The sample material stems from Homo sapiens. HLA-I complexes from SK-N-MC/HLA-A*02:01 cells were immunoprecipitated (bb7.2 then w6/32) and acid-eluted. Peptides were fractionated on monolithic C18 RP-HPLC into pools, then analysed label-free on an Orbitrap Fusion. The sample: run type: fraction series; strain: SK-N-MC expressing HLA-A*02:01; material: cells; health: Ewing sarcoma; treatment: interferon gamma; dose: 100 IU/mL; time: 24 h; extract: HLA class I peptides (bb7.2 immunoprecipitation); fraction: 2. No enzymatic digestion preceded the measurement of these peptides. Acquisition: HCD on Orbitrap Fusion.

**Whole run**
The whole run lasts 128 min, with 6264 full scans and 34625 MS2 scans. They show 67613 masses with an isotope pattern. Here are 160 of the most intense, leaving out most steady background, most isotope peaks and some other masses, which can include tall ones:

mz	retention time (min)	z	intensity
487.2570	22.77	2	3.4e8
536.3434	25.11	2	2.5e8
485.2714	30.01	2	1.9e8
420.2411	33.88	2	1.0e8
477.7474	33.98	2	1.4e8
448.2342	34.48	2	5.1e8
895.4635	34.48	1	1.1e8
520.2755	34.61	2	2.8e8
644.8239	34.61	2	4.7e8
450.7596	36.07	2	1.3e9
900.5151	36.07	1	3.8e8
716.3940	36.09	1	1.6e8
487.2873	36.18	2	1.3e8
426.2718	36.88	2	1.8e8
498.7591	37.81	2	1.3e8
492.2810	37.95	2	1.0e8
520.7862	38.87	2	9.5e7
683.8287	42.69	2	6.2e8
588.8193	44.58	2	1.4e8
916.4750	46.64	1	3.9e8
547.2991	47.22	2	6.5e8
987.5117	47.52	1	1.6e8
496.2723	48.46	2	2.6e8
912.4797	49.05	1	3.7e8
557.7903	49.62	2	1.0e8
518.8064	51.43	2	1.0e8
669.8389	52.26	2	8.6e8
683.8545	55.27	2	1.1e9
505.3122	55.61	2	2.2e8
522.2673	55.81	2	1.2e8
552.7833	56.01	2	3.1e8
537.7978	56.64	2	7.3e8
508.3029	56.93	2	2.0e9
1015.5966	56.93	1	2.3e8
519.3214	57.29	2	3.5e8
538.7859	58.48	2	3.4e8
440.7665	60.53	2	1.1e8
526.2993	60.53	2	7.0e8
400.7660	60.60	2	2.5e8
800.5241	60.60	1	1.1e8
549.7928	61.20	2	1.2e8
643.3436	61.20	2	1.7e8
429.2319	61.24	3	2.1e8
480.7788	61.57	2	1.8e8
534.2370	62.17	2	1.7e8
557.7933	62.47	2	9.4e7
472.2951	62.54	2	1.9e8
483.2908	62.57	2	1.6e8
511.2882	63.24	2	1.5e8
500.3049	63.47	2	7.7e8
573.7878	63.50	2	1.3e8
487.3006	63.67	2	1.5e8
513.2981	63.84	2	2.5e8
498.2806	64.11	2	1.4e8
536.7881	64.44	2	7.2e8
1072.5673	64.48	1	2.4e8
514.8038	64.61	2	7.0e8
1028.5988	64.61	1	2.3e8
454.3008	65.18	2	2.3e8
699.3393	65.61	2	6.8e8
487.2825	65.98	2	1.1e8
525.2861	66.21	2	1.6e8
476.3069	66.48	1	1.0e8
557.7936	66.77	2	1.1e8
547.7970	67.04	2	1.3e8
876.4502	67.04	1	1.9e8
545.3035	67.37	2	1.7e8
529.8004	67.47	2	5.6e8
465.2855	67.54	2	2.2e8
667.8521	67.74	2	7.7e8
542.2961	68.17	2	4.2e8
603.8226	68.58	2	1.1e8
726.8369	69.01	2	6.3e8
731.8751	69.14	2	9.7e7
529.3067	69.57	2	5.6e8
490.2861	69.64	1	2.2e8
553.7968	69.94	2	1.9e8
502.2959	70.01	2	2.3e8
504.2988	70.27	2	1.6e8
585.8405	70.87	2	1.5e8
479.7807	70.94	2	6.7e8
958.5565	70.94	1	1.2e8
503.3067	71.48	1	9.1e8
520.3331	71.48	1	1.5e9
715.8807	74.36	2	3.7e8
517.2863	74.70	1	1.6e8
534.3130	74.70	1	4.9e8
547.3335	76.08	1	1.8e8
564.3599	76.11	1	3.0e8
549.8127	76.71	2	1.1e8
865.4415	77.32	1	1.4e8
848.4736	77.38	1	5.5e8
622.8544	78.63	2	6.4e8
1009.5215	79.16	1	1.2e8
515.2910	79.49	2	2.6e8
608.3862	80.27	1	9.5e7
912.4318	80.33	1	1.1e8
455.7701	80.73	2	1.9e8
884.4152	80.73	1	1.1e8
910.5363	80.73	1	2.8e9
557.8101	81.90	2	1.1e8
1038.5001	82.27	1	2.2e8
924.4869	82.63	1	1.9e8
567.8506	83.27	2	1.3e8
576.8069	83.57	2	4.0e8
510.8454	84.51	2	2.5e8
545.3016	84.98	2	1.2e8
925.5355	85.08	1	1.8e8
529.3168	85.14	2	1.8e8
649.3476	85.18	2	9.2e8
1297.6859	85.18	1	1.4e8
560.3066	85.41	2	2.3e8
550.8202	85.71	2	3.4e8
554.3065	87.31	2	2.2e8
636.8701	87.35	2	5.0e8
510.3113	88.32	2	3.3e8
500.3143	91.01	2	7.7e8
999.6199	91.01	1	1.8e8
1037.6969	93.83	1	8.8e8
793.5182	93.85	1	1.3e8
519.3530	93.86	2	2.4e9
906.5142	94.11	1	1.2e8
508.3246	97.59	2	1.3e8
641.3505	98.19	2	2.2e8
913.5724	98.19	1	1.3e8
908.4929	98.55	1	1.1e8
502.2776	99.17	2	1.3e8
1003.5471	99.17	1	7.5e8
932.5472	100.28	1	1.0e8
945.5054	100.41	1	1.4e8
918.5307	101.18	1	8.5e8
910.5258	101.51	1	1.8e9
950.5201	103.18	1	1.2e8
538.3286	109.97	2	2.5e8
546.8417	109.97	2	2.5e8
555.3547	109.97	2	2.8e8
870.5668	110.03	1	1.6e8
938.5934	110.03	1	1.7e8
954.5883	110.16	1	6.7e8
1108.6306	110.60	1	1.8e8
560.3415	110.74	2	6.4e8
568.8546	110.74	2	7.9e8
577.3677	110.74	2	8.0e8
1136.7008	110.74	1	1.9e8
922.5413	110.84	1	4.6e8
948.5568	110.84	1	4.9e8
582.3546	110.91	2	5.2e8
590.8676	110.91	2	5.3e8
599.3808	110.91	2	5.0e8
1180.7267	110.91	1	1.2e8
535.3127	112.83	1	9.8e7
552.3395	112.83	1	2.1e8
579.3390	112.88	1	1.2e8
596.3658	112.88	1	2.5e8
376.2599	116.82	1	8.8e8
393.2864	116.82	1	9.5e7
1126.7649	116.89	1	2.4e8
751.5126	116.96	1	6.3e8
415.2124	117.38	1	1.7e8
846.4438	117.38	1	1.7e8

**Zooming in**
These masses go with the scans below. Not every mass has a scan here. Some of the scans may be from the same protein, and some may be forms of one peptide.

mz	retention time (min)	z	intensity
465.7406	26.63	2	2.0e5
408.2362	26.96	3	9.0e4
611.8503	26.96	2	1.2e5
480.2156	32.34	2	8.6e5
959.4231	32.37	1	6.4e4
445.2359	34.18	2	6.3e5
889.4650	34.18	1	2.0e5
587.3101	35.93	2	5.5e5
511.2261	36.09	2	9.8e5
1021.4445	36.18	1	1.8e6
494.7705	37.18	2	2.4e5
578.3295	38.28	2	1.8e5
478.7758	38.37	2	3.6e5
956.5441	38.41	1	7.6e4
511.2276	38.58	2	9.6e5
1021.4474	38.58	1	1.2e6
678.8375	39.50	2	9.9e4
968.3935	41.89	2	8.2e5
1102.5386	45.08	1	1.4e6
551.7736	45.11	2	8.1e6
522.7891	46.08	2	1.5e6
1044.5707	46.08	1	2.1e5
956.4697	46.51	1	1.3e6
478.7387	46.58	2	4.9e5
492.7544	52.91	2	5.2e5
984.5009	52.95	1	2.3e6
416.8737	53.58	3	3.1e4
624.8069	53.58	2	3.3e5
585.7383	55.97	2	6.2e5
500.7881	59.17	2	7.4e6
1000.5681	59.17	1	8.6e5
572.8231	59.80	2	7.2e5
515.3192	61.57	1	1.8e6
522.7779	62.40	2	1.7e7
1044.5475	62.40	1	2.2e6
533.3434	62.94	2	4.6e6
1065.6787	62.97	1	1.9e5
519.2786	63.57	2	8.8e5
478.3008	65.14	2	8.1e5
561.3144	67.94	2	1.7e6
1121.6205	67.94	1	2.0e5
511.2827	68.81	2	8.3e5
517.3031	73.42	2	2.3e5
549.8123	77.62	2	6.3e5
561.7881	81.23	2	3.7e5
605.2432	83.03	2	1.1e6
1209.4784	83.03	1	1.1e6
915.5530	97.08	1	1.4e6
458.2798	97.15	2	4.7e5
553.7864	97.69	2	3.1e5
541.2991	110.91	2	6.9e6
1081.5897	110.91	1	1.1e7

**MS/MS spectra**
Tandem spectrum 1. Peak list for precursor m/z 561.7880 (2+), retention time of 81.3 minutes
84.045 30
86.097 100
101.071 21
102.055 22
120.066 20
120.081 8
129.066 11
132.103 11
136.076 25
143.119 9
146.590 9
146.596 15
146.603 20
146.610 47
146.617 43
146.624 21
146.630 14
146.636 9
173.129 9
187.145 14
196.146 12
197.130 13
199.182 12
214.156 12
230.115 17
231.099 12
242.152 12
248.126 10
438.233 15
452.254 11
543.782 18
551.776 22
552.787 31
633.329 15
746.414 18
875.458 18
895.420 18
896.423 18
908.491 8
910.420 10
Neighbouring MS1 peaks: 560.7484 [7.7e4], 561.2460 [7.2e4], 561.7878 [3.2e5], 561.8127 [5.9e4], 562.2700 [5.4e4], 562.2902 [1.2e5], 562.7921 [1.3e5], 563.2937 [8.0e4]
Top candidate: QIIDYLEQT [98%]
From: Ganglioside-induced differentiation-associated protein 1 (GDAP1, Q8TB36)
Annotated peaks:
84.045	imm E-H2O
86.097	imm L/I
101.071	a1
102.055	y1-H2O
120.066	y1
136.076	imm Y
214.156	a2
230.115	y2-H2O
231.099	y2-NH3
242.152	b2
248.126	y2
452.254	b4-H2O
552.787	precursor-H2O++
633.329	b5
746.414	b6
875.458	b7

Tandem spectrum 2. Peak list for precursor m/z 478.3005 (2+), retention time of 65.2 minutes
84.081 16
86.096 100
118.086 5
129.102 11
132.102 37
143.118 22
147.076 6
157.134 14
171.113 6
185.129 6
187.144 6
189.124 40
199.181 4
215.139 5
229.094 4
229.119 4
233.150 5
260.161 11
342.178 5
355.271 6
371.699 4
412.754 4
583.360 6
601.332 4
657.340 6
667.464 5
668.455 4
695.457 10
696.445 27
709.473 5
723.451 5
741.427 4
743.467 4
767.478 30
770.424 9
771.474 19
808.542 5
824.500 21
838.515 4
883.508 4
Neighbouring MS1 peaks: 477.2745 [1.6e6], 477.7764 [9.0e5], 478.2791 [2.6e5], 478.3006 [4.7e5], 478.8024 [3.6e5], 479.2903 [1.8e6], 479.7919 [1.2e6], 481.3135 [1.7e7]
Top candidate: KLINGGIAGL [99%]
From: Mitochondrial glutamate carrier 1 (SLC25A22, Q9H936)
Annotated peaks:
84.081	imm K-NH3
86.096	imm L/I
132.102	y1
157.134	internal IA-CO
171.113	y2-H2O
185.129	internal IA
189.124	y2
229.094	internal NGG
260.161	y3
342.178	internal INGG
355.271	b3
412.754	b9++
583.360	b6
601.332	y7
696.445	b7
767.478	b8
824.500	b9

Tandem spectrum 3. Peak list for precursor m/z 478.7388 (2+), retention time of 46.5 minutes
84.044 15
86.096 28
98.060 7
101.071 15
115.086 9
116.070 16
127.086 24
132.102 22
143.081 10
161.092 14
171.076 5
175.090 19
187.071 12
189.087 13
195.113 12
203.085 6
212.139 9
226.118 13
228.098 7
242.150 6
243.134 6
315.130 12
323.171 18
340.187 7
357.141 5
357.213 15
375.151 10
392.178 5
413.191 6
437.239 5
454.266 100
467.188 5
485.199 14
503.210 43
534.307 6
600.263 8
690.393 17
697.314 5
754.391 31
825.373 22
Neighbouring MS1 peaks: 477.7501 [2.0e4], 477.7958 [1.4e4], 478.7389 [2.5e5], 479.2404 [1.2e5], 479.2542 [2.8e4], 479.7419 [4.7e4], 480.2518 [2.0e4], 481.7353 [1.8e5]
Top candidate: STGEQPPQL [99%]
From: Phosphatidate phosphatase LPIN1 (LPIN1, Q14693)
Annotated peaks:
84.044	imm E-H2O
86.096	imm L/I
101.071	imm Q
132.102	y1
161.092	a2
171.076	b2-H2O
187.071	internal GE
189.087	b2
195.113	internal PP
226.118	internal QP
228.098	b3-H2O
242.150	y2-H2O
243.134	y2-NH3
315.130	internal GEQ
323.171	internal QPP
340.187	y3-NH3
357.141	b4-H2O
357.213	y3
375.151	b4
437.239	y4-NH3
454.266	y4
485.199	b5-H2O
503.210	b5
600.263	b6
697.314	b7
825.373	b8

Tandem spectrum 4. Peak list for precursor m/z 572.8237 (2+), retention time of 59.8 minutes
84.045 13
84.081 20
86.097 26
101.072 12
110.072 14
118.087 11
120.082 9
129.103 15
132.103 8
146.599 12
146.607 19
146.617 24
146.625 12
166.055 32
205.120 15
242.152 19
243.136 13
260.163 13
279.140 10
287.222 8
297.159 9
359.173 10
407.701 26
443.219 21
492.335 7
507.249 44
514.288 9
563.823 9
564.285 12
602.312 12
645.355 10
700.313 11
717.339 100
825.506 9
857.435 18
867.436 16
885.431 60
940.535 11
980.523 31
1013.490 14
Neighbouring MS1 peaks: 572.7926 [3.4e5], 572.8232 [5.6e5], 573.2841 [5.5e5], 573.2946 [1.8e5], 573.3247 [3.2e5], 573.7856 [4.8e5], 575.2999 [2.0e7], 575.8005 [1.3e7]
Top candidate: KLLHSFVDSV [90%]
From: Sterol regulatory element-binding protein 2 (SREBF2, Q12772)
Annotated peaks:
84.081	imm K-NH3
86.097	imm L/I
110.072	imm H
118.087	y1
120.082	imm F
205.120	y2
492.335	b4
514.288	b9++
563.823	precursor-H2O++
825.506	b7
940.535	b8

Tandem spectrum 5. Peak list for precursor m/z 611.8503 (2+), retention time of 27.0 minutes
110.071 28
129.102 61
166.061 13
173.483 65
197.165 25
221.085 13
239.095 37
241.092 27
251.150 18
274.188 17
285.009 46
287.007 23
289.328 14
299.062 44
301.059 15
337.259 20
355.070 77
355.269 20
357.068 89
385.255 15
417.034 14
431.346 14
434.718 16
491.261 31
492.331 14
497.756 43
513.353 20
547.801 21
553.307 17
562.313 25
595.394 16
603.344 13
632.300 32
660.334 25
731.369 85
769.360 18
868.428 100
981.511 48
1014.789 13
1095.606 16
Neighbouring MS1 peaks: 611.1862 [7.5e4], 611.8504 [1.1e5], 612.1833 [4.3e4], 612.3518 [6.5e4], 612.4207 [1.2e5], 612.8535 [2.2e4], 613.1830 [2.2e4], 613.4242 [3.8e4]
Top candidate: KLIHAEQERV [99%]
From: Centrosomal protein kizuna (KIZ, Q2M2Z5)
Annotated peaks:
110.071	imm H
274.188	y2
337.259	b3-H2O
355.269	b3
434.718	y7++
491.261	y8++
492.331	b4
547.801	y9++
553.307	b9++
603.344	precursor-NH3++
660.334	y5
731.369	y6
868.428	y7
981.511	y8

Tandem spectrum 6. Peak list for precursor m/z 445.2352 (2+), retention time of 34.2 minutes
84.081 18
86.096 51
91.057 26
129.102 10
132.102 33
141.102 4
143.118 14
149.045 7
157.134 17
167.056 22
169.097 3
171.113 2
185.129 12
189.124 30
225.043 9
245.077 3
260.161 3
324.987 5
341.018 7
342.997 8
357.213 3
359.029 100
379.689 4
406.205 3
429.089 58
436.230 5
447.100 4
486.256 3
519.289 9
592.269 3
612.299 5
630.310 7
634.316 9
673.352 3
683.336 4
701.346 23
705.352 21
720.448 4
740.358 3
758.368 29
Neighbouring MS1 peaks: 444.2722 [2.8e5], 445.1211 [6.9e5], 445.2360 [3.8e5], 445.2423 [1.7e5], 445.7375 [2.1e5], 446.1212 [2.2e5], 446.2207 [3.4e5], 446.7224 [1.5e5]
Top candidate: KIDEGSAGL [99%]
From: WD repeat-containing protein WRAP73 (WRAP73, Q9P2S5)
Annotated peaks:
84.081	imm K-NH3
86.096	imm L/I
132.102	y1
171.113	y2-H2O
189.124	y2
260.161	y3
357.213	b3
379.689	b8++
436.230	precursor-H2O++
486.256	b4
612.299	b6-H2O
630.310	b6
673.352	a7
683.336	b7-H2O
701.346	b7
740.358	b8-H2O
758.368	b8

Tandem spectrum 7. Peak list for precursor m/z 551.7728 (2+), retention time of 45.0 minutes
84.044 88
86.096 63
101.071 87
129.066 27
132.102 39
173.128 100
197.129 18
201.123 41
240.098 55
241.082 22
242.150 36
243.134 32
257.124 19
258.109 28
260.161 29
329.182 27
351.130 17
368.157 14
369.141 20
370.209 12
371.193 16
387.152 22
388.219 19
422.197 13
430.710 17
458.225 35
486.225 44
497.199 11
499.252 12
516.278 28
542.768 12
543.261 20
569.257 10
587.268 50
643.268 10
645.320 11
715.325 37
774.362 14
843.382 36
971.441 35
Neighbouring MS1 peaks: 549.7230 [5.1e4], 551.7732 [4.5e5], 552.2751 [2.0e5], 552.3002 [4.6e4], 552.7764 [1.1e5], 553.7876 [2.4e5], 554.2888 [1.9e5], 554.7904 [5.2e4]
Top candidate: SLQEEQQQL [99%]
From: RUN and FYVE domain-containing protein 1 (RUFY1, Q96T51)
Annotated peaks:
84.044	imm E-H2O
86.096	imm L/I
101.071	imm Q
132.102	y1
173.128	a2
201.123	b2
240.098	internal QE-H2O
242.150	y2-H2O
243.134	y2-NH3
257.124	internal QQ
258.109	internal QE
260.161	y2
329.182	b3
369.141	internal QEE-H2O
370.209	y3-H2O
371.193	y3-NH3
387.152	internal QEE
388.219	y3
458.225	b4
499.252	y4-NH3
516.278	y4
542.768	precursor-H2O++
543.261	precursor-NH3++
569.257	b5-H2O
587.268	b5
645.320	y5
715.325	b6
774.362	y6
843.382	b7
971.441	b8

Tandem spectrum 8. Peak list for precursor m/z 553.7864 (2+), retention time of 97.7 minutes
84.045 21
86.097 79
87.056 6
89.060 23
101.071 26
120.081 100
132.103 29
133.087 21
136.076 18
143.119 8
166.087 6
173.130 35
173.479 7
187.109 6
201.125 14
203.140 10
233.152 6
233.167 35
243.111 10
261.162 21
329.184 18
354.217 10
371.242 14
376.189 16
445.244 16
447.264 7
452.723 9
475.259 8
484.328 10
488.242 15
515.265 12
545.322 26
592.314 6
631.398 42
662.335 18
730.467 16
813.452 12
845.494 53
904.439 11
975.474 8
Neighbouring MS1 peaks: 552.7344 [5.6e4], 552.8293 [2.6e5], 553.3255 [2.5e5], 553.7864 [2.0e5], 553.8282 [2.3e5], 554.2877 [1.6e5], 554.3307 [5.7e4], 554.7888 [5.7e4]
Top candidate: SLQWFNQAL [99%]
From: Nuclear envelope pore membrane protein POM 121 (POM121, Q96HA1) (or a close relative)
Annotated peaks:
84.045	imm Q-NH3
86.097	imm L/I
87.056	imm N
101.071	imm Q
120.081	imm F
132.103	y1
173.130	a2
201.125	b2
203.140	y2
243.111	internal NQ
329.184	b3
445.244	y4
515.265	b4
592.314	y5
662.335	b5
904.439	b7
975.474	b8
Likely co-fragmented peptide: FLDVFLPRV (2+, m/z 553.33): b2 261.162, y3 371.242, b3 376.189, b4 475.259, y4 484.328, y5 631.398, y6 730.467, y7 845.494

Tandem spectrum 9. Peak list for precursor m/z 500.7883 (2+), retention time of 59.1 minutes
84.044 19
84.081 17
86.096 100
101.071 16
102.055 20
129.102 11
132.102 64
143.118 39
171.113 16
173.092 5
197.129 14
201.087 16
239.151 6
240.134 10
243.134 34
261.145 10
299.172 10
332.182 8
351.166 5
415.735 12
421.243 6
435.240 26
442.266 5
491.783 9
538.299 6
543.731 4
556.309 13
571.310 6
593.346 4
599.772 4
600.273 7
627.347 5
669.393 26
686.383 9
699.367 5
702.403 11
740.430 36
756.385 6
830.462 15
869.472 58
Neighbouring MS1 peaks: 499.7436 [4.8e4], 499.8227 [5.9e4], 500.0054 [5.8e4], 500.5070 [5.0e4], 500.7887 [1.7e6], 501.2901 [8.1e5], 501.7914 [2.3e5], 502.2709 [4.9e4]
Top candidate: GLQKEIAEL [99%]
From: Fos-related antigen 2 (FOSL2, P15408)
Annotated peaks:
84.044	imm E-H2O
84.081	imm K-NH3
86.096	imm L/I
101.071	imm Q
102.055	imm E
132.102	y1
143.118	a2
171.113	b2
173.092	internal AE-CO
201.087	internal AE
243.134	y2-H2O
261.145	y2
299.172	b3
332.182	y3
415.735	y7++
435.240	b8++
442.266	internal KEIA
491.783	precursor-H2O++
538.299	b5-H2O
556.309	b5
669.393	b6
702.403	y6
740.430	b7
830.462	y7
869.472	b8

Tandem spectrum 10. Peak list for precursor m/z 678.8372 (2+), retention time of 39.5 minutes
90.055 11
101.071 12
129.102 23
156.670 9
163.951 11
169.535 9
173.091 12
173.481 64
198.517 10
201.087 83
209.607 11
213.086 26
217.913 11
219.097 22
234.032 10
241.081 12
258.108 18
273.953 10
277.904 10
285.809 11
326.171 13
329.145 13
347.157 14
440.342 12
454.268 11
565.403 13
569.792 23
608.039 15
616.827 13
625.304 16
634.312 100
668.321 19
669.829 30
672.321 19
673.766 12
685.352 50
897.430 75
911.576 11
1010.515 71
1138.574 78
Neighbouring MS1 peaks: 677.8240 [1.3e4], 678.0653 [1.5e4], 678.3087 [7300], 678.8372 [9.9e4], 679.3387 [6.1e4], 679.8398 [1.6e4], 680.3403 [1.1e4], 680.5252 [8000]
Top candidate: KLAEENPDLQEA [90%]
From: Ganglioside-induced differentiation-associated protein 1 (GDAP1, Q8TB36)
Annotated peaks:
90.055	y1
101.071	imm Q
201.087	y2-H2O
213.086	internal PD
219.097	y2
258.108	internal QE
326.171	internal PDL
329.145	y3-H2O
347.157	y3
569.792	b10++
625.304	b11-H2O++
634.312	b11++
668.321	b6-NH3
669.829	precursor-H2O++
672.321	y6
685.352	b6
897.430	b8
1010.515	b9
1138.574	b10

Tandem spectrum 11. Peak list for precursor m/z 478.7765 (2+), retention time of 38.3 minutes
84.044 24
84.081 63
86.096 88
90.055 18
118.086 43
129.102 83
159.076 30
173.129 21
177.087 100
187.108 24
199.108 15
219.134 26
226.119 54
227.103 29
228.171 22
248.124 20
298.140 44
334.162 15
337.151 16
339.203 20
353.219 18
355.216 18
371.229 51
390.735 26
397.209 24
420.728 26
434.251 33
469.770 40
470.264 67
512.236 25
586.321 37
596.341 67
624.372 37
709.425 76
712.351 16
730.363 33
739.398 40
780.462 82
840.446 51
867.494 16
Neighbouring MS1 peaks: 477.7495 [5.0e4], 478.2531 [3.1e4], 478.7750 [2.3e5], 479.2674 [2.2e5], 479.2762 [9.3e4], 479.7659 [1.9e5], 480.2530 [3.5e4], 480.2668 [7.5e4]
Top candidate: KLEPQIASA [99%]
From: Perilipin-3 (PLIN3, O60664)
Annotated peaks:
84.044	imm E-H2O
84.081	imm K-NH3
86.096	imm L/I
90.055	y1
159.076	y2-H2O
177.087	y2
199.108	internal EP-CO
226.119	internal PQ
227.103	internal EP
248.124	y3
339.203	internal PQI
353.219	b3-H2O
355.216	b6++
371.229	b3
390.735	b7++
434.251	b8++
469.770	precursor-H2O++
470.264	precursor-NH3++
586.321	y6
596.341	b5
709.425	b6
780.462	b7
867.494	b8

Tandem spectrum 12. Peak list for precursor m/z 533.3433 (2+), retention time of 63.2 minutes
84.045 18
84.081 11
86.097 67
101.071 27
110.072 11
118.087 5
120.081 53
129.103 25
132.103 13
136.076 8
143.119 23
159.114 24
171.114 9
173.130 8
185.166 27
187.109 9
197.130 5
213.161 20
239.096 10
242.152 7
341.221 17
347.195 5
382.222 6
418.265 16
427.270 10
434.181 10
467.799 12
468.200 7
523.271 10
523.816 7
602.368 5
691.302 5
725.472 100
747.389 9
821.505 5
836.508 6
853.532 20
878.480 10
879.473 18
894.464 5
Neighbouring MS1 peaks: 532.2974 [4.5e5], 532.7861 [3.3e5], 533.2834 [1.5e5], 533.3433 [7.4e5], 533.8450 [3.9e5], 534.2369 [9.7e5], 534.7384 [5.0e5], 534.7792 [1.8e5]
Top candidate: VLQPQRVLL [95%]
From: Oxidized purine nucleoside triphosphate hydrolase (NUDT1, P36639)
Annotated peaks:
84.045	imm Q-NH3
86.097	imm L/I
101.071	imm Q
132.103	y1
185.166	a2
213.161	b2
242.152	internal LQ
341.221	b3
382.222	internal PQR
427.270	y7++
467.799	b8++
725.472	y6
821.505	b7
836.508	y7-NH3
853.532	y7

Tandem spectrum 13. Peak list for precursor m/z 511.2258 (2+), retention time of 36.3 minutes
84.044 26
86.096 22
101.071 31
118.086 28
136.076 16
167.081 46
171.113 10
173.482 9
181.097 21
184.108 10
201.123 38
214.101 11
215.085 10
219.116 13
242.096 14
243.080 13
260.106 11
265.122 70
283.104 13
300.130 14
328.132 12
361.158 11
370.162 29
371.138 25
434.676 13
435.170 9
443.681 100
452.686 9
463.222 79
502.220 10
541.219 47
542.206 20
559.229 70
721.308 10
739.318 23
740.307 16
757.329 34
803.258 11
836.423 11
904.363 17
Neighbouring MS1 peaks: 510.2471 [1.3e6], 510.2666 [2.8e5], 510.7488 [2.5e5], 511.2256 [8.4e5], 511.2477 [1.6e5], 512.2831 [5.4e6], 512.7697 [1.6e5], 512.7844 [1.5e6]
Top candidate: QMQGNPTM(ox)V [99%]
From: Splicing factor 1 (SF1, Q15637)
Annotated peaks:
84.044	imm Q-NH3
101.071	a1
118.086	y1
201.123	y2-CH4SO
242.096	b2-H2O
243.080	b2-NH3
260.106	b2
265.122	y2
300.130	internal QGN
371.138	b3-NH3
463.222	y4
502.220	precursor-H2O++
541.219	b5-H2O
542.206	b5-NH3
559.229	b5
739.318	b7-H2O
740.307	b7-NH3
757.329	b7
904.363	b8

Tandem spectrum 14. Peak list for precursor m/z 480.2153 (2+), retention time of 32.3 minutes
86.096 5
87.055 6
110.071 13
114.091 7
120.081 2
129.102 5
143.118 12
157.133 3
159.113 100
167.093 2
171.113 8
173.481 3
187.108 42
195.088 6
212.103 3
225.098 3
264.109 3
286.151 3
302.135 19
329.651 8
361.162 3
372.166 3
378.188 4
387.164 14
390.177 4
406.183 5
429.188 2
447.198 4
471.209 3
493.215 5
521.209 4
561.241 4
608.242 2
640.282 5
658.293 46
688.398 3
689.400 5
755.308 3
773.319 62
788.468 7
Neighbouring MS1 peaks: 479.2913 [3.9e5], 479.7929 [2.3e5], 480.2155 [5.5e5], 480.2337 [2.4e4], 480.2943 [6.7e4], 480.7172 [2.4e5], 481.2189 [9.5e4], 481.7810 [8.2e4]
Top candidate: SVDPNGHSF [99%]
From: Myeloid leukemia factor 1 (MLF1, P58340)
Annotated peaks:
87.055	imm N
110.071	imm H
120.081	imm F
159.113	a2
167.093	internal GH-CO
187.108	b2
195.088	internal GH
212.103	internal PN
225.098	internal HS
302.135	b3
329.651	y6++
372.166	y3-H2O
387.164	y7++
390.177	y3
406.183	internal PNGH
429.188	y4-H2O
447.198	y4
471.209	precursor-H2O++
493.215	internal PNGHS
561.241	y5
640.282	y6-H2O
658.293	y6
755.308	y7-H2O
773.319	y7

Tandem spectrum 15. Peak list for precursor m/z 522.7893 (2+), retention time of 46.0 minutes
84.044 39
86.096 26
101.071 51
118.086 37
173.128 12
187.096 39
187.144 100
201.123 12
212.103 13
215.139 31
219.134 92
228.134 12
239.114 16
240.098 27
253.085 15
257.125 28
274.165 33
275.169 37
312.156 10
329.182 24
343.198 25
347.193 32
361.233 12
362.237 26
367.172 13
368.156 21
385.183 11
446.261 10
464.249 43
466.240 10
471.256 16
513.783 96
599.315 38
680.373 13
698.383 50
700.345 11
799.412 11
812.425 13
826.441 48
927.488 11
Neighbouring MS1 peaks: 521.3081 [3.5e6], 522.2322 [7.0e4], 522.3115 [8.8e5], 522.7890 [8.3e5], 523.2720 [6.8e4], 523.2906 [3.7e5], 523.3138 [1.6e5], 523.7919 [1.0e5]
Top candidate: TIQQQVQTV [99%]
From: Sterol regulatory element-binding protein 2 (SREBF2, Q12772)
Annotated peaks:
84.044	imm Q-NH3
86.096	imm L/I
101.071	imm Q
118.086	y1
187.144	a2
201.123	y2-H2O
215.139	b2
219.134	y2
228.134	internal QV
257.125	internal QQ
329.182	y3-H2O
343.198	b3
347.193	y3
385.183	internal QQQ
446.261	y4
471.256	b4
513.783	precursor-H2O++
599.315	b5
680.373	b6-H2O
698.383	b6
812.425	y7-H2O
826.441	b7
927.488	b8

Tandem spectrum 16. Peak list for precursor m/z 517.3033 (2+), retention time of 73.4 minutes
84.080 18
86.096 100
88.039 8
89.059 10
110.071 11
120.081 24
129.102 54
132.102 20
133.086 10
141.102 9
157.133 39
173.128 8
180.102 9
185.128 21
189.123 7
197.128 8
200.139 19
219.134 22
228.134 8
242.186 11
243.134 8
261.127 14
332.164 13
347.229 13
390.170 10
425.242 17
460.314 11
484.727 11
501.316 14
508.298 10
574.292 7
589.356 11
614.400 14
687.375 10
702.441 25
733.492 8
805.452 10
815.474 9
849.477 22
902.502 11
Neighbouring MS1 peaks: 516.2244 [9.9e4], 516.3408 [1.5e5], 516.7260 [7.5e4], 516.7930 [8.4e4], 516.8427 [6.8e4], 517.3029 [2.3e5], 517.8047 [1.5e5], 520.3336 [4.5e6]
Top candidate: ALM(ox)LELKSL [99%]
From: Ubiquitin-conjugating enzyme E2 R2 (UBE2R2, Q712K3)
Annotated peaks:
84.080	imm K-NH3
86.096	imm L/I
132.102	y1
157.133	a2
185.128	b2
219.134	y2
242.186	internal LK
243.134	internal LE
261.127	internal LM(ox)
332.164	b3
347.229	y3
390.170	internal M(ox)LE
425.242	y7++
460.314	y4
508.298	precursor-H2O++
574.292	b5
589.356	y5
687.375	b6
702.441	y6
815.474	b7
849.477	y7
902.502	b8

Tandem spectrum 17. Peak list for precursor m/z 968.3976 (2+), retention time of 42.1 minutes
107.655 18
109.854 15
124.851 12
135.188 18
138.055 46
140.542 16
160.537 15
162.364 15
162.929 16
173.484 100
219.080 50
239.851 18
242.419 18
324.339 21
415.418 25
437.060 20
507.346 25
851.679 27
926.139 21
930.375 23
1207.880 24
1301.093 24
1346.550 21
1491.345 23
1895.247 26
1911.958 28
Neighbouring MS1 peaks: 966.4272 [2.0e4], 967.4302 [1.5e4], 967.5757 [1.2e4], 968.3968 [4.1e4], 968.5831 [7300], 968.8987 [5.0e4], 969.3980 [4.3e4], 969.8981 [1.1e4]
Top candidate: no peptide assigned

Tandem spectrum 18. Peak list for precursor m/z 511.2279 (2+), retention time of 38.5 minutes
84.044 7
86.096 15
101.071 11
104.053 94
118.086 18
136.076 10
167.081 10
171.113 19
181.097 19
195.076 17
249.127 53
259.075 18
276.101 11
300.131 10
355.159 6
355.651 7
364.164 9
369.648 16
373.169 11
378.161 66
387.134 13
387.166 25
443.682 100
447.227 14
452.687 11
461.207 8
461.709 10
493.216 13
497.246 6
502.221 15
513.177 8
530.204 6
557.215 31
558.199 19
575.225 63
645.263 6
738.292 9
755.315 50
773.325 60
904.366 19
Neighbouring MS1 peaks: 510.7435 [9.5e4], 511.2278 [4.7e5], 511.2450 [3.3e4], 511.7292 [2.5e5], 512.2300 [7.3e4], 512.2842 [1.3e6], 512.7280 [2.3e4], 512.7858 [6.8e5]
Top candidate: QM(ox)QGNPTMV [99%]
From: Splicing factor 1 (SF1, Q15637)
Annotated peaks:
84.044	imm Q-NH3
101.071	a1
104.053	imm M
118.086	y1
249.127	y2
259.075	b2-NH3
276.101	b2
300.131	internal QGN
387.134	b3-NH3
447.227	y4
502.221	precursor-H2O++
557.215	b5-H2O
558.199	b5-NH3
575.225	b5
755.315	b7-H2O
773.325	b7
904.366	b8

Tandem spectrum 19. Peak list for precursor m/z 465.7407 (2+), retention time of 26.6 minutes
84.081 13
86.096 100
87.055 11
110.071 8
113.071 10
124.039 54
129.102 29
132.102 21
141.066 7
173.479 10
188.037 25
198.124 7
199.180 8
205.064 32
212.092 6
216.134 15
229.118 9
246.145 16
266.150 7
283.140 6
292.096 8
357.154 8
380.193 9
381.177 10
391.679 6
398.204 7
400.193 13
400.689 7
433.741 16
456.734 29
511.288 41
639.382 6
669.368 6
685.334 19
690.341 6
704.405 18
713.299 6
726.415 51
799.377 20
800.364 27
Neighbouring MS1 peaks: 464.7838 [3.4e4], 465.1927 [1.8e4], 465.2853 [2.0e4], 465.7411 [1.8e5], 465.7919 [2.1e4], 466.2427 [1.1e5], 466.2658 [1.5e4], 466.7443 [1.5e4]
Top candidate: GM(ox)SKPPANI [99%]
From: Protein FAM98A (FAM98A, Q8NCA5)
Annotated peaks:
84.081	imm K-NH3
86.096	imm L/I
87.055	imm N
132.102	y1
141.066	b2-CH4SO
198.124	internal SK-H2O
205.064	b2
216.134	internal SK
229.118	y2-NH3
246.145	y2
266.150	internal PPA
283.140	internal PAN
292.096	b3
380.193	internal PPAN
391.679	b8-NH3++
400.193	b8++
433.741	precursor-CH4SO++
456.734	precursor-H2O++
511.288	y5
639.382	y6
685.334	b7
726.415	y7
799.377	b8

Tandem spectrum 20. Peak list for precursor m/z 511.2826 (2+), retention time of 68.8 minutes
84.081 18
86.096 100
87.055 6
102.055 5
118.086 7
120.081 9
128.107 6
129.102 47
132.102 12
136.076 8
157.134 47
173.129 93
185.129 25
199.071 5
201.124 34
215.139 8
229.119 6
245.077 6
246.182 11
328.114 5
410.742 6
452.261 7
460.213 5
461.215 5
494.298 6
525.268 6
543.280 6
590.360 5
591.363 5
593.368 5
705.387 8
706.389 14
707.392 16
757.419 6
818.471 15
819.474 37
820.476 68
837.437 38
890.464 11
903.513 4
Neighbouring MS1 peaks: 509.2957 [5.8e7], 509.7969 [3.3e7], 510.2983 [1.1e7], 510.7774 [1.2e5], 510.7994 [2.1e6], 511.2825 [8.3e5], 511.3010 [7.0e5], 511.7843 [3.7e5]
Top candidate: ALEDVKAYL [99%]
From: 6-phosphofructo-2-kinase/fructose-2,6-bisphosphatase 2 (PFKFB2, O60825)
Annotated peaks:
84.081	imm K-NH3
86.096	imm L/I
102.055	imm E
132.102	y1
136.076	imm Y
157.134	a2
185.129	b2
494.298	y4
593.368	y5
837.437	y7
890.464	b8

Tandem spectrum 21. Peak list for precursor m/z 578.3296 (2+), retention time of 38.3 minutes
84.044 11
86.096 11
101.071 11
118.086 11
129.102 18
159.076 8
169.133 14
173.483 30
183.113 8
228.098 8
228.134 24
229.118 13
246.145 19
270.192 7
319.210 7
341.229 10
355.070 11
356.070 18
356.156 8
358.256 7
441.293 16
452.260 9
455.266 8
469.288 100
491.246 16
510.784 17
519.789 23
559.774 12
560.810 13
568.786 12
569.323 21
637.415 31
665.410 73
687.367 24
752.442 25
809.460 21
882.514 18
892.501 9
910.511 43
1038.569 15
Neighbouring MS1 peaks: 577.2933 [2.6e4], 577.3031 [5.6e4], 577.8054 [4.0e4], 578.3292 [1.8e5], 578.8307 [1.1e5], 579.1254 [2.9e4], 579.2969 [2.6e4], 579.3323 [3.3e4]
Top candidate: RLAQPVSGTQV [99%]
From: Nuclear transcription factor Y subunit gamma (NFYC, Q13952)
Annotated peaks:
84.044	imm Q-NH3
86.096	imm L/I
101.071	imm Q
118.086	y1
159.076	internal GT
228.134	y2-H2O
229.118	y2-NH3
246.145	y2
270.192	b2
341.229	b3
441.293	a4
452.260	b4-NH3
469.288	b4
491.246	y5
510.784	b10-H2O++
519.789	b10++
569.323	precursor-H2O++
637.415	a6
665.410	b6
687.367	y7
752.442	b7
809.460	b8
882.514	a9
892.501	b9-H2O
910.511	b9
1038.569	b10

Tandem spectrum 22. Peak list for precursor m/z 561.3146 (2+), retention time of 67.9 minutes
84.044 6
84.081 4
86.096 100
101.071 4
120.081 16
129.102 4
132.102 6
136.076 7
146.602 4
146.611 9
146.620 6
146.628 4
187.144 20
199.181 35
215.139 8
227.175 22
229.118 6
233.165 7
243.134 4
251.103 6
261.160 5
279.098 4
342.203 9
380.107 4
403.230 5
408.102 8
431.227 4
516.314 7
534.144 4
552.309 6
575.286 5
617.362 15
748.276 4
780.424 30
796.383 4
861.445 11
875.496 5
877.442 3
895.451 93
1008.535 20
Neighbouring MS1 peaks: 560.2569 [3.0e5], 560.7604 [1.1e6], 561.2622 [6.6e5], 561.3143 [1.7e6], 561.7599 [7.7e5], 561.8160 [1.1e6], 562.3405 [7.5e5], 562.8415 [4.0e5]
Top candidate: ILDYTLREV [99%]
From: Oxidized purine nucleoside triphosphate hydrolase (NUDT1, P36639)
Annotated peaks:
84.044	imm E-H2O
86.096	imm L/I
136.076	imm Y
187.144	internal TL-CO
199.181	a2
215.139	internal TL
227.175	b2
229.118	y2-H2O
251.103	internal DY-CO
279.098	internal DY
342.203	b3
403.230	y3
516.314	y4
552.309	precursor-H2O++
617.362	y5
780.424	y6
875.496	b7
877.442	y7-H2O
895.451	y7
1008.535	y8

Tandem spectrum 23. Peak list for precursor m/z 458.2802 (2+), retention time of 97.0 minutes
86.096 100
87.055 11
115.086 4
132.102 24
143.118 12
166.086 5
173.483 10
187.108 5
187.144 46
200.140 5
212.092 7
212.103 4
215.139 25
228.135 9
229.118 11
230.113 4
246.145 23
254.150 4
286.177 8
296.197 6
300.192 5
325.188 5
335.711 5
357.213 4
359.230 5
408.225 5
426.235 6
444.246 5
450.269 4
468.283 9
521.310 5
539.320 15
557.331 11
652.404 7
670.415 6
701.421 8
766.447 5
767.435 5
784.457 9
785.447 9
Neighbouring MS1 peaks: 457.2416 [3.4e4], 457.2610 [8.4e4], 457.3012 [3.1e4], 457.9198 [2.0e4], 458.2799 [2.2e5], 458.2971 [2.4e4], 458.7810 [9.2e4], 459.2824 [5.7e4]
Top candidate: TLAASILNI [98%]
From: Centlein (CNTLN, Q9NXG0)
Annotated peaks:
86.096	imm L/I
87.055	imm N
132.102	y1
187.144	a2
212.103	internal AAS-H2O
215.139	b2
228.135	y2-H2O
229.118	y2-NH3
230.113	internal AAS
246.145	y2
286.177	b3
357.213	b4
359.230	y3
426.235	b5-H2O
444.246	b5
539.320	b6-H2O
557.331	b6
652.404	b7-H2O
670.415	b7
701.421	y7
766.447	b8-H2O
767.435	b8-NH3
784.457	b8

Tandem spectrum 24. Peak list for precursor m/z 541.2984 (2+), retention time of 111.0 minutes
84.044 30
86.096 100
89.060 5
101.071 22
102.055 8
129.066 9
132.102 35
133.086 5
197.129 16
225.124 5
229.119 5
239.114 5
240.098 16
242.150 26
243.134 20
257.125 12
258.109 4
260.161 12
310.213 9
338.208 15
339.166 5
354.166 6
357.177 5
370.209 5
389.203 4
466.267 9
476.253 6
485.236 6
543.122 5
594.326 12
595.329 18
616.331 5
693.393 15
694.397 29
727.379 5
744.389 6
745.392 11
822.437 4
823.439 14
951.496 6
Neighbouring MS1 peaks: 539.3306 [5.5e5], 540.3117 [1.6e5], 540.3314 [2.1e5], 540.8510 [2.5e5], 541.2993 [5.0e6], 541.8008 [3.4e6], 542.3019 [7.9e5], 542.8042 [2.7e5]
Top candidate: (pyro)-QLIQQVEQL [99%]
From: Transcription factor MafB (MAFB, Q9Y5Q3)
Annotated peaks:
84.044	a1
86.096	imm L/I
101.071	imm Q
102.055	imm E
132.102	y1
197.129	a2
225.124	b2
229.119	internal VE
240.098	internal EQ-H2O
242.150	y2-H2O
243.134	y2-NH3
257.125	internal QQ
258.109	internal EQ
260.161	y2
310.213	a3
338.208	b3
339.166	internal QVE-H2O
357.177	internal QVE
370.209	internal IQQ
389.203	y3
466.267	b4
485.236	internal QQVE
594.326	b5
616.331	y5
693.393	b6
744.389	y6
822.437	b7

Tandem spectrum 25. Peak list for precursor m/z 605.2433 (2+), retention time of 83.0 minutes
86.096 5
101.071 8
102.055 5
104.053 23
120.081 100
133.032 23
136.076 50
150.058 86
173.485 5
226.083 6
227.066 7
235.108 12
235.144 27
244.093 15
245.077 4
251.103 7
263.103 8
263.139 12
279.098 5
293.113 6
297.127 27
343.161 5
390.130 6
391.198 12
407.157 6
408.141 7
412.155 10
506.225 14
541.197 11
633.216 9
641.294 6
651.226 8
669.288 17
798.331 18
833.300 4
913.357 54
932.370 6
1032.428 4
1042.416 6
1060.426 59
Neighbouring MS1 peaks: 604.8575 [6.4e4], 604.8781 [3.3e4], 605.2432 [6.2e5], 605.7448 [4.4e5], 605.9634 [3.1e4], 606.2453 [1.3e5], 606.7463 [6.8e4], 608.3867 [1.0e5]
Top candidate: YVQDYEDFM [99%]
From: Eukaryotic translation initiation factor 3 subunit J (EIF3J, O75822)
Annotated peaks:
101.071	imm Q
102.055	imm E
104.053	imm M
120.081	imm F
136.076	imm Y
150.058	y1
227.066	internal ED-H2O
235.108	internal DF-CO
235.144	a2
244.093	internal QD
245.077	internal ED
251.103	internal DY-CO
263.103	internal DF
263.139	b2
279.098	internal DY
293.113	internal YE
297.127	y2
343.161	internal VQD
390.130	internal DYE-H2O
391.198	b3
407.157	internal QDY
408.141	internal DYE
412.155	y3
506.225	b4
541.197	y4
641.294	a5
669.288	b5
798.331	b6
913.357	b7
1032.428	a8
1042.416	b8-H2O
1060.426	b8

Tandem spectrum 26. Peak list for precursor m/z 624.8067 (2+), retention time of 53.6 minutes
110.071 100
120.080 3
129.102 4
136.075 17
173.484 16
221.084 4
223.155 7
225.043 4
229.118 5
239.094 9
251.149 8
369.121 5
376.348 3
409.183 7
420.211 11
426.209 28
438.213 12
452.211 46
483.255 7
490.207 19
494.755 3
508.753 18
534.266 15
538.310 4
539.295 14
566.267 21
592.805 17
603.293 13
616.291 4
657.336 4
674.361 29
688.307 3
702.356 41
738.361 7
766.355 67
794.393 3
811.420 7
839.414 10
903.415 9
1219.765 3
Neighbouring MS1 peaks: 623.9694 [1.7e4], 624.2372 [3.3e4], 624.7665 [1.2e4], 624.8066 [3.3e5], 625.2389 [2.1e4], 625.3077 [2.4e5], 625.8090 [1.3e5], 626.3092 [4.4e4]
Top candidate: RM(ox)ADIYHIDV [99%]
From: F-box only protein 30 (FBXO30, Q8TB52)
Annotated peaks:
110.071	imm H
136.075	imm Y
223.155	internal HI-CO
229.118	internal DI
251.149	internal HI
426.209	b4-CH4SO
452.211	b7++
483.255	y4
490.207	b4
508.753	b8++
539.295	b5-CH4SO
566.267	b9++
592.805	precursor-CH4SO++
603.293	b5
616.291	precursor-NH3++
702.356	b6-CH4SO
738.361	a6
766.355	b6
839.414	b7-CH4SO
903.415	b7

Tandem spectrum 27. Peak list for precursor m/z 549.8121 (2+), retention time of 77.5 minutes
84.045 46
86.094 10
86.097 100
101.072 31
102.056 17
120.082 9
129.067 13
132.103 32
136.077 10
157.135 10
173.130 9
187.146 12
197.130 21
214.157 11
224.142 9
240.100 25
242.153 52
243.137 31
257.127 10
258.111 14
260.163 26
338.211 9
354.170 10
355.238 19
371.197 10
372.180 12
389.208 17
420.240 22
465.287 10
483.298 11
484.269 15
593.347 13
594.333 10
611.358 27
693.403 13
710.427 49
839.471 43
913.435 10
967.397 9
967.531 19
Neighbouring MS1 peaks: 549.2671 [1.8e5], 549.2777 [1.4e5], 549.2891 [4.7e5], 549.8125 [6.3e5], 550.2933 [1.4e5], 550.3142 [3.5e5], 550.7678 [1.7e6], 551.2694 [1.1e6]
Relative to scan 24, the neutral mass is about 17.03 Da heavier. Recurring here: that scan's y1, y2 and y3. Shifted by that mass: scan 24's b2 to 242.153, b3 to 355.238, b4 to 483.298, b5 to 611.358, b6 to 710.427.
Top candidate: QLIQQVEQL [99%]
From: Transcription factor MafB (MAFB, Q9Y5Q3)
Annotated peaks:
84.045	imm E-H2O
86.097	imm L/I
101.072	a1
102.056	imm E
132.103	y1
214.157	a2
224.142	b2-H2O
240.100	internal EQ-H2O
242.153	b2
243.137	y2-NH3
257.127	internal QQ
258.111	internal EQ
260.163	y2
338.211	b3-NH3
355.238	b3
371.197	y3-H2O
372.180	y3-NH3
389.208	y3
465.287	b4-H2O
483.298	b4
593.347	b5-H2O
594.333	b5-NH3
611.358	b5
693.403	b6-NH3
710.427	b6
839.471	b7
967.531	b8

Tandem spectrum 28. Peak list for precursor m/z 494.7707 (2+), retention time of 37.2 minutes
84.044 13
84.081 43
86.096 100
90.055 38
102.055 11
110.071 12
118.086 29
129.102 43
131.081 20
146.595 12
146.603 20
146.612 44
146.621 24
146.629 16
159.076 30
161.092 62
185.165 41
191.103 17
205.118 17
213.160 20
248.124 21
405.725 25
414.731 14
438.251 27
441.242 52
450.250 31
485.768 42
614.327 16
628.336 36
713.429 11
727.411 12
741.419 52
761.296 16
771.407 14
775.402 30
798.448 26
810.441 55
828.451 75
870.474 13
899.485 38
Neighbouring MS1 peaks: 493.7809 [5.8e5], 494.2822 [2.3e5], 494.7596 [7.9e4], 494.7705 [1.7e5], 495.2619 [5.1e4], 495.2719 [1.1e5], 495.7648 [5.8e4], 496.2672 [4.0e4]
Top candidate: KLQEELSAA [98%]
From: RUN and FYVE domain-containing protein 1 (RUFY1, Q96T51)
Annotated peaks:
84.044	imm E-H2O
84.081	imm K-NH3
86.096	imm L/I
90.055	y1
102.055	imm E
131.081	internal SA-CO
159.076	internal SA
161.092	y2
248.124	y3
405.725	b7-H2O++
414.731	b7++
441.242	b8-H2O++
450.250	b8++
485.768	precursor-H2O++
628.336	b5
741.419	b6
810.441	b7-H2O
828.451	b7
899.485	b8

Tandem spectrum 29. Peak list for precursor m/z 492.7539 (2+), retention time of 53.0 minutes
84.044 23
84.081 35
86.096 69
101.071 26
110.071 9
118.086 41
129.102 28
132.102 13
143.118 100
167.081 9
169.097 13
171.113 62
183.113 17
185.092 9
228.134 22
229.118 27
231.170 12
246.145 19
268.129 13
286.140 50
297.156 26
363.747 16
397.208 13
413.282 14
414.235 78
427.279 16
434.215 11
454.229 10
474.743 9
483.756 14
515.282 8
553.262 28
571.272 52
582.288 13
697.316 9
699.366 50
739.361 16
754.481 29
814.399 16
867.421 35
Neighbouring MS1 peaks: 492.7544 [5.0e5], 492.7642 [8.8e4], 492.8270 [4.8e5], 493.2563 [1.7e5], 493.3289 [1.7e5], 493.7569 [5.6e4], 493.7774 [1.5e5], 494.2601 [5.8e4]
Top candidate: GLDPSTPAQV [99%]
From: Phosphatidate phosphatase LPIN1 (LPIN1, Q14693)
Annotated peaks:
84.044	imm Q-NH3
86.096	imm L/I
101.071	imm Q
118.086	y1
143.118	a2
167.081	internal PS-H2O
169.097	internal PA
171.113	b2
185.092	internal PS
228.134	y2-H2O
229.118	y2-NH3
246.145	y2
268.129	b3-H2O
286.140	b3
297.156	internal PAQ
397.208	y4-NH3
414.235	y4
454.229	internal PSTPA
515.282	y5
553.262	b6-H2O
571.272	b6
582.288	internal PSTPAQ
699.366	y7
739.361	b8
814.399	y8
867.421	b9

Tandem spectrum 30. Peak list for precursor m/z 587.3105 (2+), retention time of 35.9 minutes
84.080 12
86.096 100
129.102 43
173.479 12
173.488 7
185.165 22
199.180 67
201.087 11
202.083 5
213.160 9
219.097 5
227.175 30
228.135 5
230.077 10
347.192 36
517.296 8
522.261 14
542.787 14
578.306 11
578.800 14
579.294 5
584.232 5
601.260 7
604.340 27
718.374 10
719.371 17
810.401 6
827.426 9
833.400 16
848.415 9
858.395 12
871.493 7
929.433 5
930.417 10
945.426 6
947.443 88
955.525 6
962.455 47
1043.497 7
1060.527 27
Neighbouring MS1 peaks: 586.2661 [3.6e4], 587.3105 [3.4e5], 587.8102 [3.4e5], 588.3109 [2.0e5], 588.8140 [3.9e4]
Top candidate: ILNDNSGIKEA [99%]
From: Centrosomal protein kizuna (KIZ, Q2M2Z5)
Annotated peaks:
84.080	imm K-NH3
86.096	imm L/I
199.180	a2
201.087	y2-H2O
202.083	internal NS
219.097	y2
227.175	b2
228.135	internal LN
230.077	internal ND
347.192	y3
517.296	y5
542.787	b10++
578.306	precursor-H2O++
578.800	precursor-NH3++
718.374	y7
810.401	b8-NH3
827.426	b8
833.400	y8
929.433	y9-H2O
930.417	y9-NH3
947.443	y9
955.525	b9
1043.497	y10-NH3
1060.527	y10

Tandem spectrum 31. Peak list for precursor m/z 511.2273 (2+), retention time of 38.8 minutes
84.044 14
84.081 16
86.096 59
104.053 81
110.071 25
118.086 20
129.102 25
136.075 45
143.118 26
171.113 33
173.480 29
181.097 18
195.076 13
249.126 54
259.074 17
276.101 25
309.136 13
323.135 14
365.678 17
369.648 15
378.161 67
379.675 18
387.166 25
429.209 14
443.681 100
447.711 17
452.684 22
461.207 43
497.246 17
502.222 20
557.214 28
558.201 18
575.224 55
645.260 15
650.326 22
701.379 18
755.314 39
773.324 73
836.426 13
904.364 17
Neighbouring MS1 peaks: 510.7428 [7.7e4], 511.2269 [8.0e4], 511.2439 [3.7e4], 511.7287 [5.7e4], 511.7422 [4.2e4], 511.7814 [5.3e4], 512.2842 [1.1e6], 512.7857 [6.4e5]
Same precursor as scan 18 and at about the same time. Recurring here: that scan's b2, b5, b7, b8, y1 and y2.
Top candidate: QM(ox)QGNPTMV [99%]
From: Splicing factor 1 (SF1, Q15637)
Annotated peaks:
84.044	imm Q-NH3
104.053	imm M
118.086	y1
249.126	y2
259.074	b2-NH3
276.101	b2
502.222	precursor-H2O++
557.214	b5-H2O
558.201	b5-NH3
575.224	b5
755.314	b7-H2O
773.324	b7
904.364	b8

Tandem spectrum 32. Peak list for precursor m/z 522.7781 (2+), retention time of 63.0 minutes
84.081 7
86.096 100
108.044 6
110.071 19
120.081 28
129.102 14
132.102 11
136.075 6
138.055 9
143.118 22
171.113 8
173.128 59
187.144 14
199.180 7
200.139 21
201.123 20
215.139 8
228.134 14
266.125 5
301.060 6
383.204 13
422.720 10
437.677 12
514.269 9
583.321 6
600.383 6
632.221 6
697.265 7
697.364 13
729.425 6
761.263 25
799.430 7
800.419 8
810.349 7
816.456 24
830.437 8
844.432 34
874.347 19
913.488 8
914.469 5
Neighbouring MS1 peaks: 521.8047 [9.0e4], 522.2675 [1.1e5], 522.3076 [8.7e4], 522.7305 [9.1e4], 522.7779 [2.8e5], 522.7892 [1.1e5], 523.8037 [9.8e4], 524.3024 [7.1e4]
Top candidate: SLFNSIHQV [99%]
From: Rap guanine nucleotide exchange factor 3 (RAPGEF3, O95398)
Annotated peaks:
86.096	imm L/I
110.071	imm H
120.081	imm F
173.128	a2
201.123	b2
228.134	y2-H2O
266.125	internal HQ
383.204	y3
422.720	y7++
514.269	precursor-NH3++
583.321	y5
697.364	y6
844.432	y7

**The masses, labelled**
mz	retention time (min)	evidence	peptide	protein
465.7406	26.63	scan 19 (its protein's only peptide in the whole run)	GM(ox)SKPPANI	FAM98A (rests on one peptide)
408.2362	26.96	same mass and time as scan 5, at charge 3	KLIHAEQERV	KIZ
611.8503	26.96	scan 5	KLIHAEQERV	KIZ
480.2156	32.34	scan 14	SVDPNGHSF	MLF1
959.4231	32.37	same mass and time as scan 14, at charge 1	SVDPNGHSF	MLF1
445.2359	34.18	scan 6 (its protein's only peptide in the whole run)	KIDEGSAGL	WRAP73 (rests on one peptide)
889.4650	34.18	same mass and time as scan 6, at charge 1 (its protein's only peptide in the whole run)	KIDEGSAGL	WRAP73 (rests on one peptide)
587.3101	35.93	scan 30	ILNDNSGIKEA	KIZ
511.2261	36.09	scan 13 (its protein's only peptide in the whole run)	QMQGNPTM(ox)V	SF1 (rests on one peptide)
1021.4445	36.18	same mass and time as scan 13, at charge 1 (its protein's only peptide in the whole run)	QMQGNPTM(ox)V	SF1 (rests on one peptide)
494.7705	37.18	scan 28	KLQEELSAA	RUFY1
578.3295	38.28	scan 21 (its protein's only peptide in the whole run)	RLAQPVSGTQV	NFYC (rests on one peptide)
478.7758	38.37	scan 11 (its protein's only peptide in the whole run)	KLEPQIASA	PLIN3 (rests on one peptide)
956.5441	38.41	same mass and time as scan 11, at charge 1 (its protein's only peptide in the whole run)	KLEPQIASA	PLIN3 (rests on one peptide)
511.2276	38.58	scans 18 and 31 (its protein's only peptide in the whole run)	QM(ox)QGNPTMV	SF1 (rests on one peptide)
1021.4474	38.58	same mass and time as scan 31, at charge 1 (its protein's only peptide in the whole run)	QM(ox)QGNPTMV	SF1 (rests on one peptide)
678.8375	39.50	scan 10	KLAEENPDLQEA	GDAP1
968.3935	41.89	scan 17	unassigned	-
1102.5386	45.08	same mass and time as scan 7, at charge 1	SLQEEQQQL	RUFY1
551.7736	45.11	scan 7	SLQEEQQQL	RUFY1
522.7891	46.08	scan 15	TIQQQVQTV	SREBF2
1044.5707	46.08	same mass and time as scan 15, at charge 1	TIQQQVQTV	SREBF2
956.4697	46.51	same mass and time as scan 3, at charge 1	STGEQPPQL	LPIN1
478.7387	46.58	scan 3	STGEQPPQL	LPIN1
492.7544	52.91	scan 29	GLDPSTPAQV	LPIN1
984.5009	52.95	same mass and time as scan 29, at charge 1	GLDPSTPAQV	LPIN1
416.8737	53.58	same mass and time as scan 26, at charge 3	RM(ox)ADIYHIDV	FBXO30
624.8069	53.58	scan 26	RM(ox)ADIYHIDV	FBXO30
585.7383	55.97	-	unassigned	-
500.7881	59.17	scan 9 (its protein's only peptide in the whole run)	GLQKEIAEL	FOSL2 (rests on one peptide)
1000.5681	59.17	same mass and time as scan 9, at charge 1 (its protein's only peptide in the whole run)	GLQKEIAEL	FOSL2 (rests on one peptide)
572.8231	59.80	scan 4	KLLHSFVDSV	SREBF2
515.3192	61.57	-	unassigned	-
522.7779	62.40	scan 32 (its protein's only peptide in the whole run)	SLFNSIHQV	RAPGEF3 (rests on one peptide)
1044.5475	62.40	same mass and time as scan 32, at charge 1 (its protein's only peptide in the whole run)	SLFNSIHQV	RAPGEF3 (rests on one peptide)
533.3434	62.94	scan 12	VLQPQRVLL	NUDT1
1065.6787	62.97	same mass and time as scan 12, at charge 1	VLQPQRVLL	NUDT1
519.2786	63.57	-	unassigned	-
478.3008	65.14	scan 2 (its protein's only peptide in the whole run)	KLINGGIAGL	SLC25A22 (rests on one peptide)
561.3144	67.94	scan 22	ILDYTLREV	NUDT1
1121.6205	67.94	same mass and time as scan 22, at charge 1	ILDYTLREV	NUDT1
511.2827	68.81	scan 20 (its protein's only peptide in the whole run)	ALEDVKAYL	PFKFB2 (rests on one peptide)
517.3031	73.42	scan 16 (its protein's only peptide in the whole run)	ALM(ox)LELKSL	UBE2R2 (rests on one peptide)
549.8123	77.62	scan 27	QLIQQVEQL	MAFB
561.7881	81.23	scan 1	QIIDYLEQT	GDAP1
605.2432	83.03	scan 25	YVQDYEDFM	EIF3J
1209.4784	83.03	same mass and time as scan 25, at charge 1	YVQDYEDFM	EIF3J
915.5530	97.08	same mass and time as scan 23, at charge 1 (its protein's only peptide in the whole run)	TLAASILNI	CNTLN (rests on one peptide)
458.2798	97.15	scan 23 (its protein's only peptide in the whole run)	TLAASILNI	CNTLN (rests on one peptide)
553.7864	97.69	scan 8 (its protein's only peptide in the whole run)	SLQWFNQAL	POM121 (or a close relative) (rests on one peptide)
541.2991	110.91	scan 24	(pyro)-QLIQQVEQL	MAFB
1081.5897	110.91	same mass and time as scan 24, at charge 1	(pyro)-QLIQQVEQL	MAFB

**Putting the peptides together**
- Scans 1 and 10: 2 peptides of Ganglioside-induced differentiation-associated protein 1 (GDAP1, Q8TB36). These scans cover residues 92-100 and 173-184 of its 358 residues.
- Scans 3 and 29: 2 peptides of Phosphatidate phosphatase LPIN1 (LPIN1, Q14693). These scans cover residues 130-139 and 580-588 of its 890 residues.
- Scans 4 and 15: 2 peptides of Sterol regulatory element-binding protein 2 (SREBF2, Q12772). These scans cover residues 198-206 and 842-851 of its 1141 residues.
- Scans 5 and 30: 2 peptides of Centrosomal protein kizuna (KIZ, Q2M2Z5). These scans cover residues 412-421 and 513-523 of its 673 residues.
- Scans 7 and 28: 2 peptides of RUN and FYVE domain-containing protein 1 (RUFY1, Q96T51). These scans cover residues 338-346 and 352-360 of its 708 residues.
- Scans 12 and 22: 2 peptides of Oxidized purine nucleoside triphosphate hydrolase (NUDT1, P36639). These scans cover residues 12-20 and 145-153 of its 156 residues.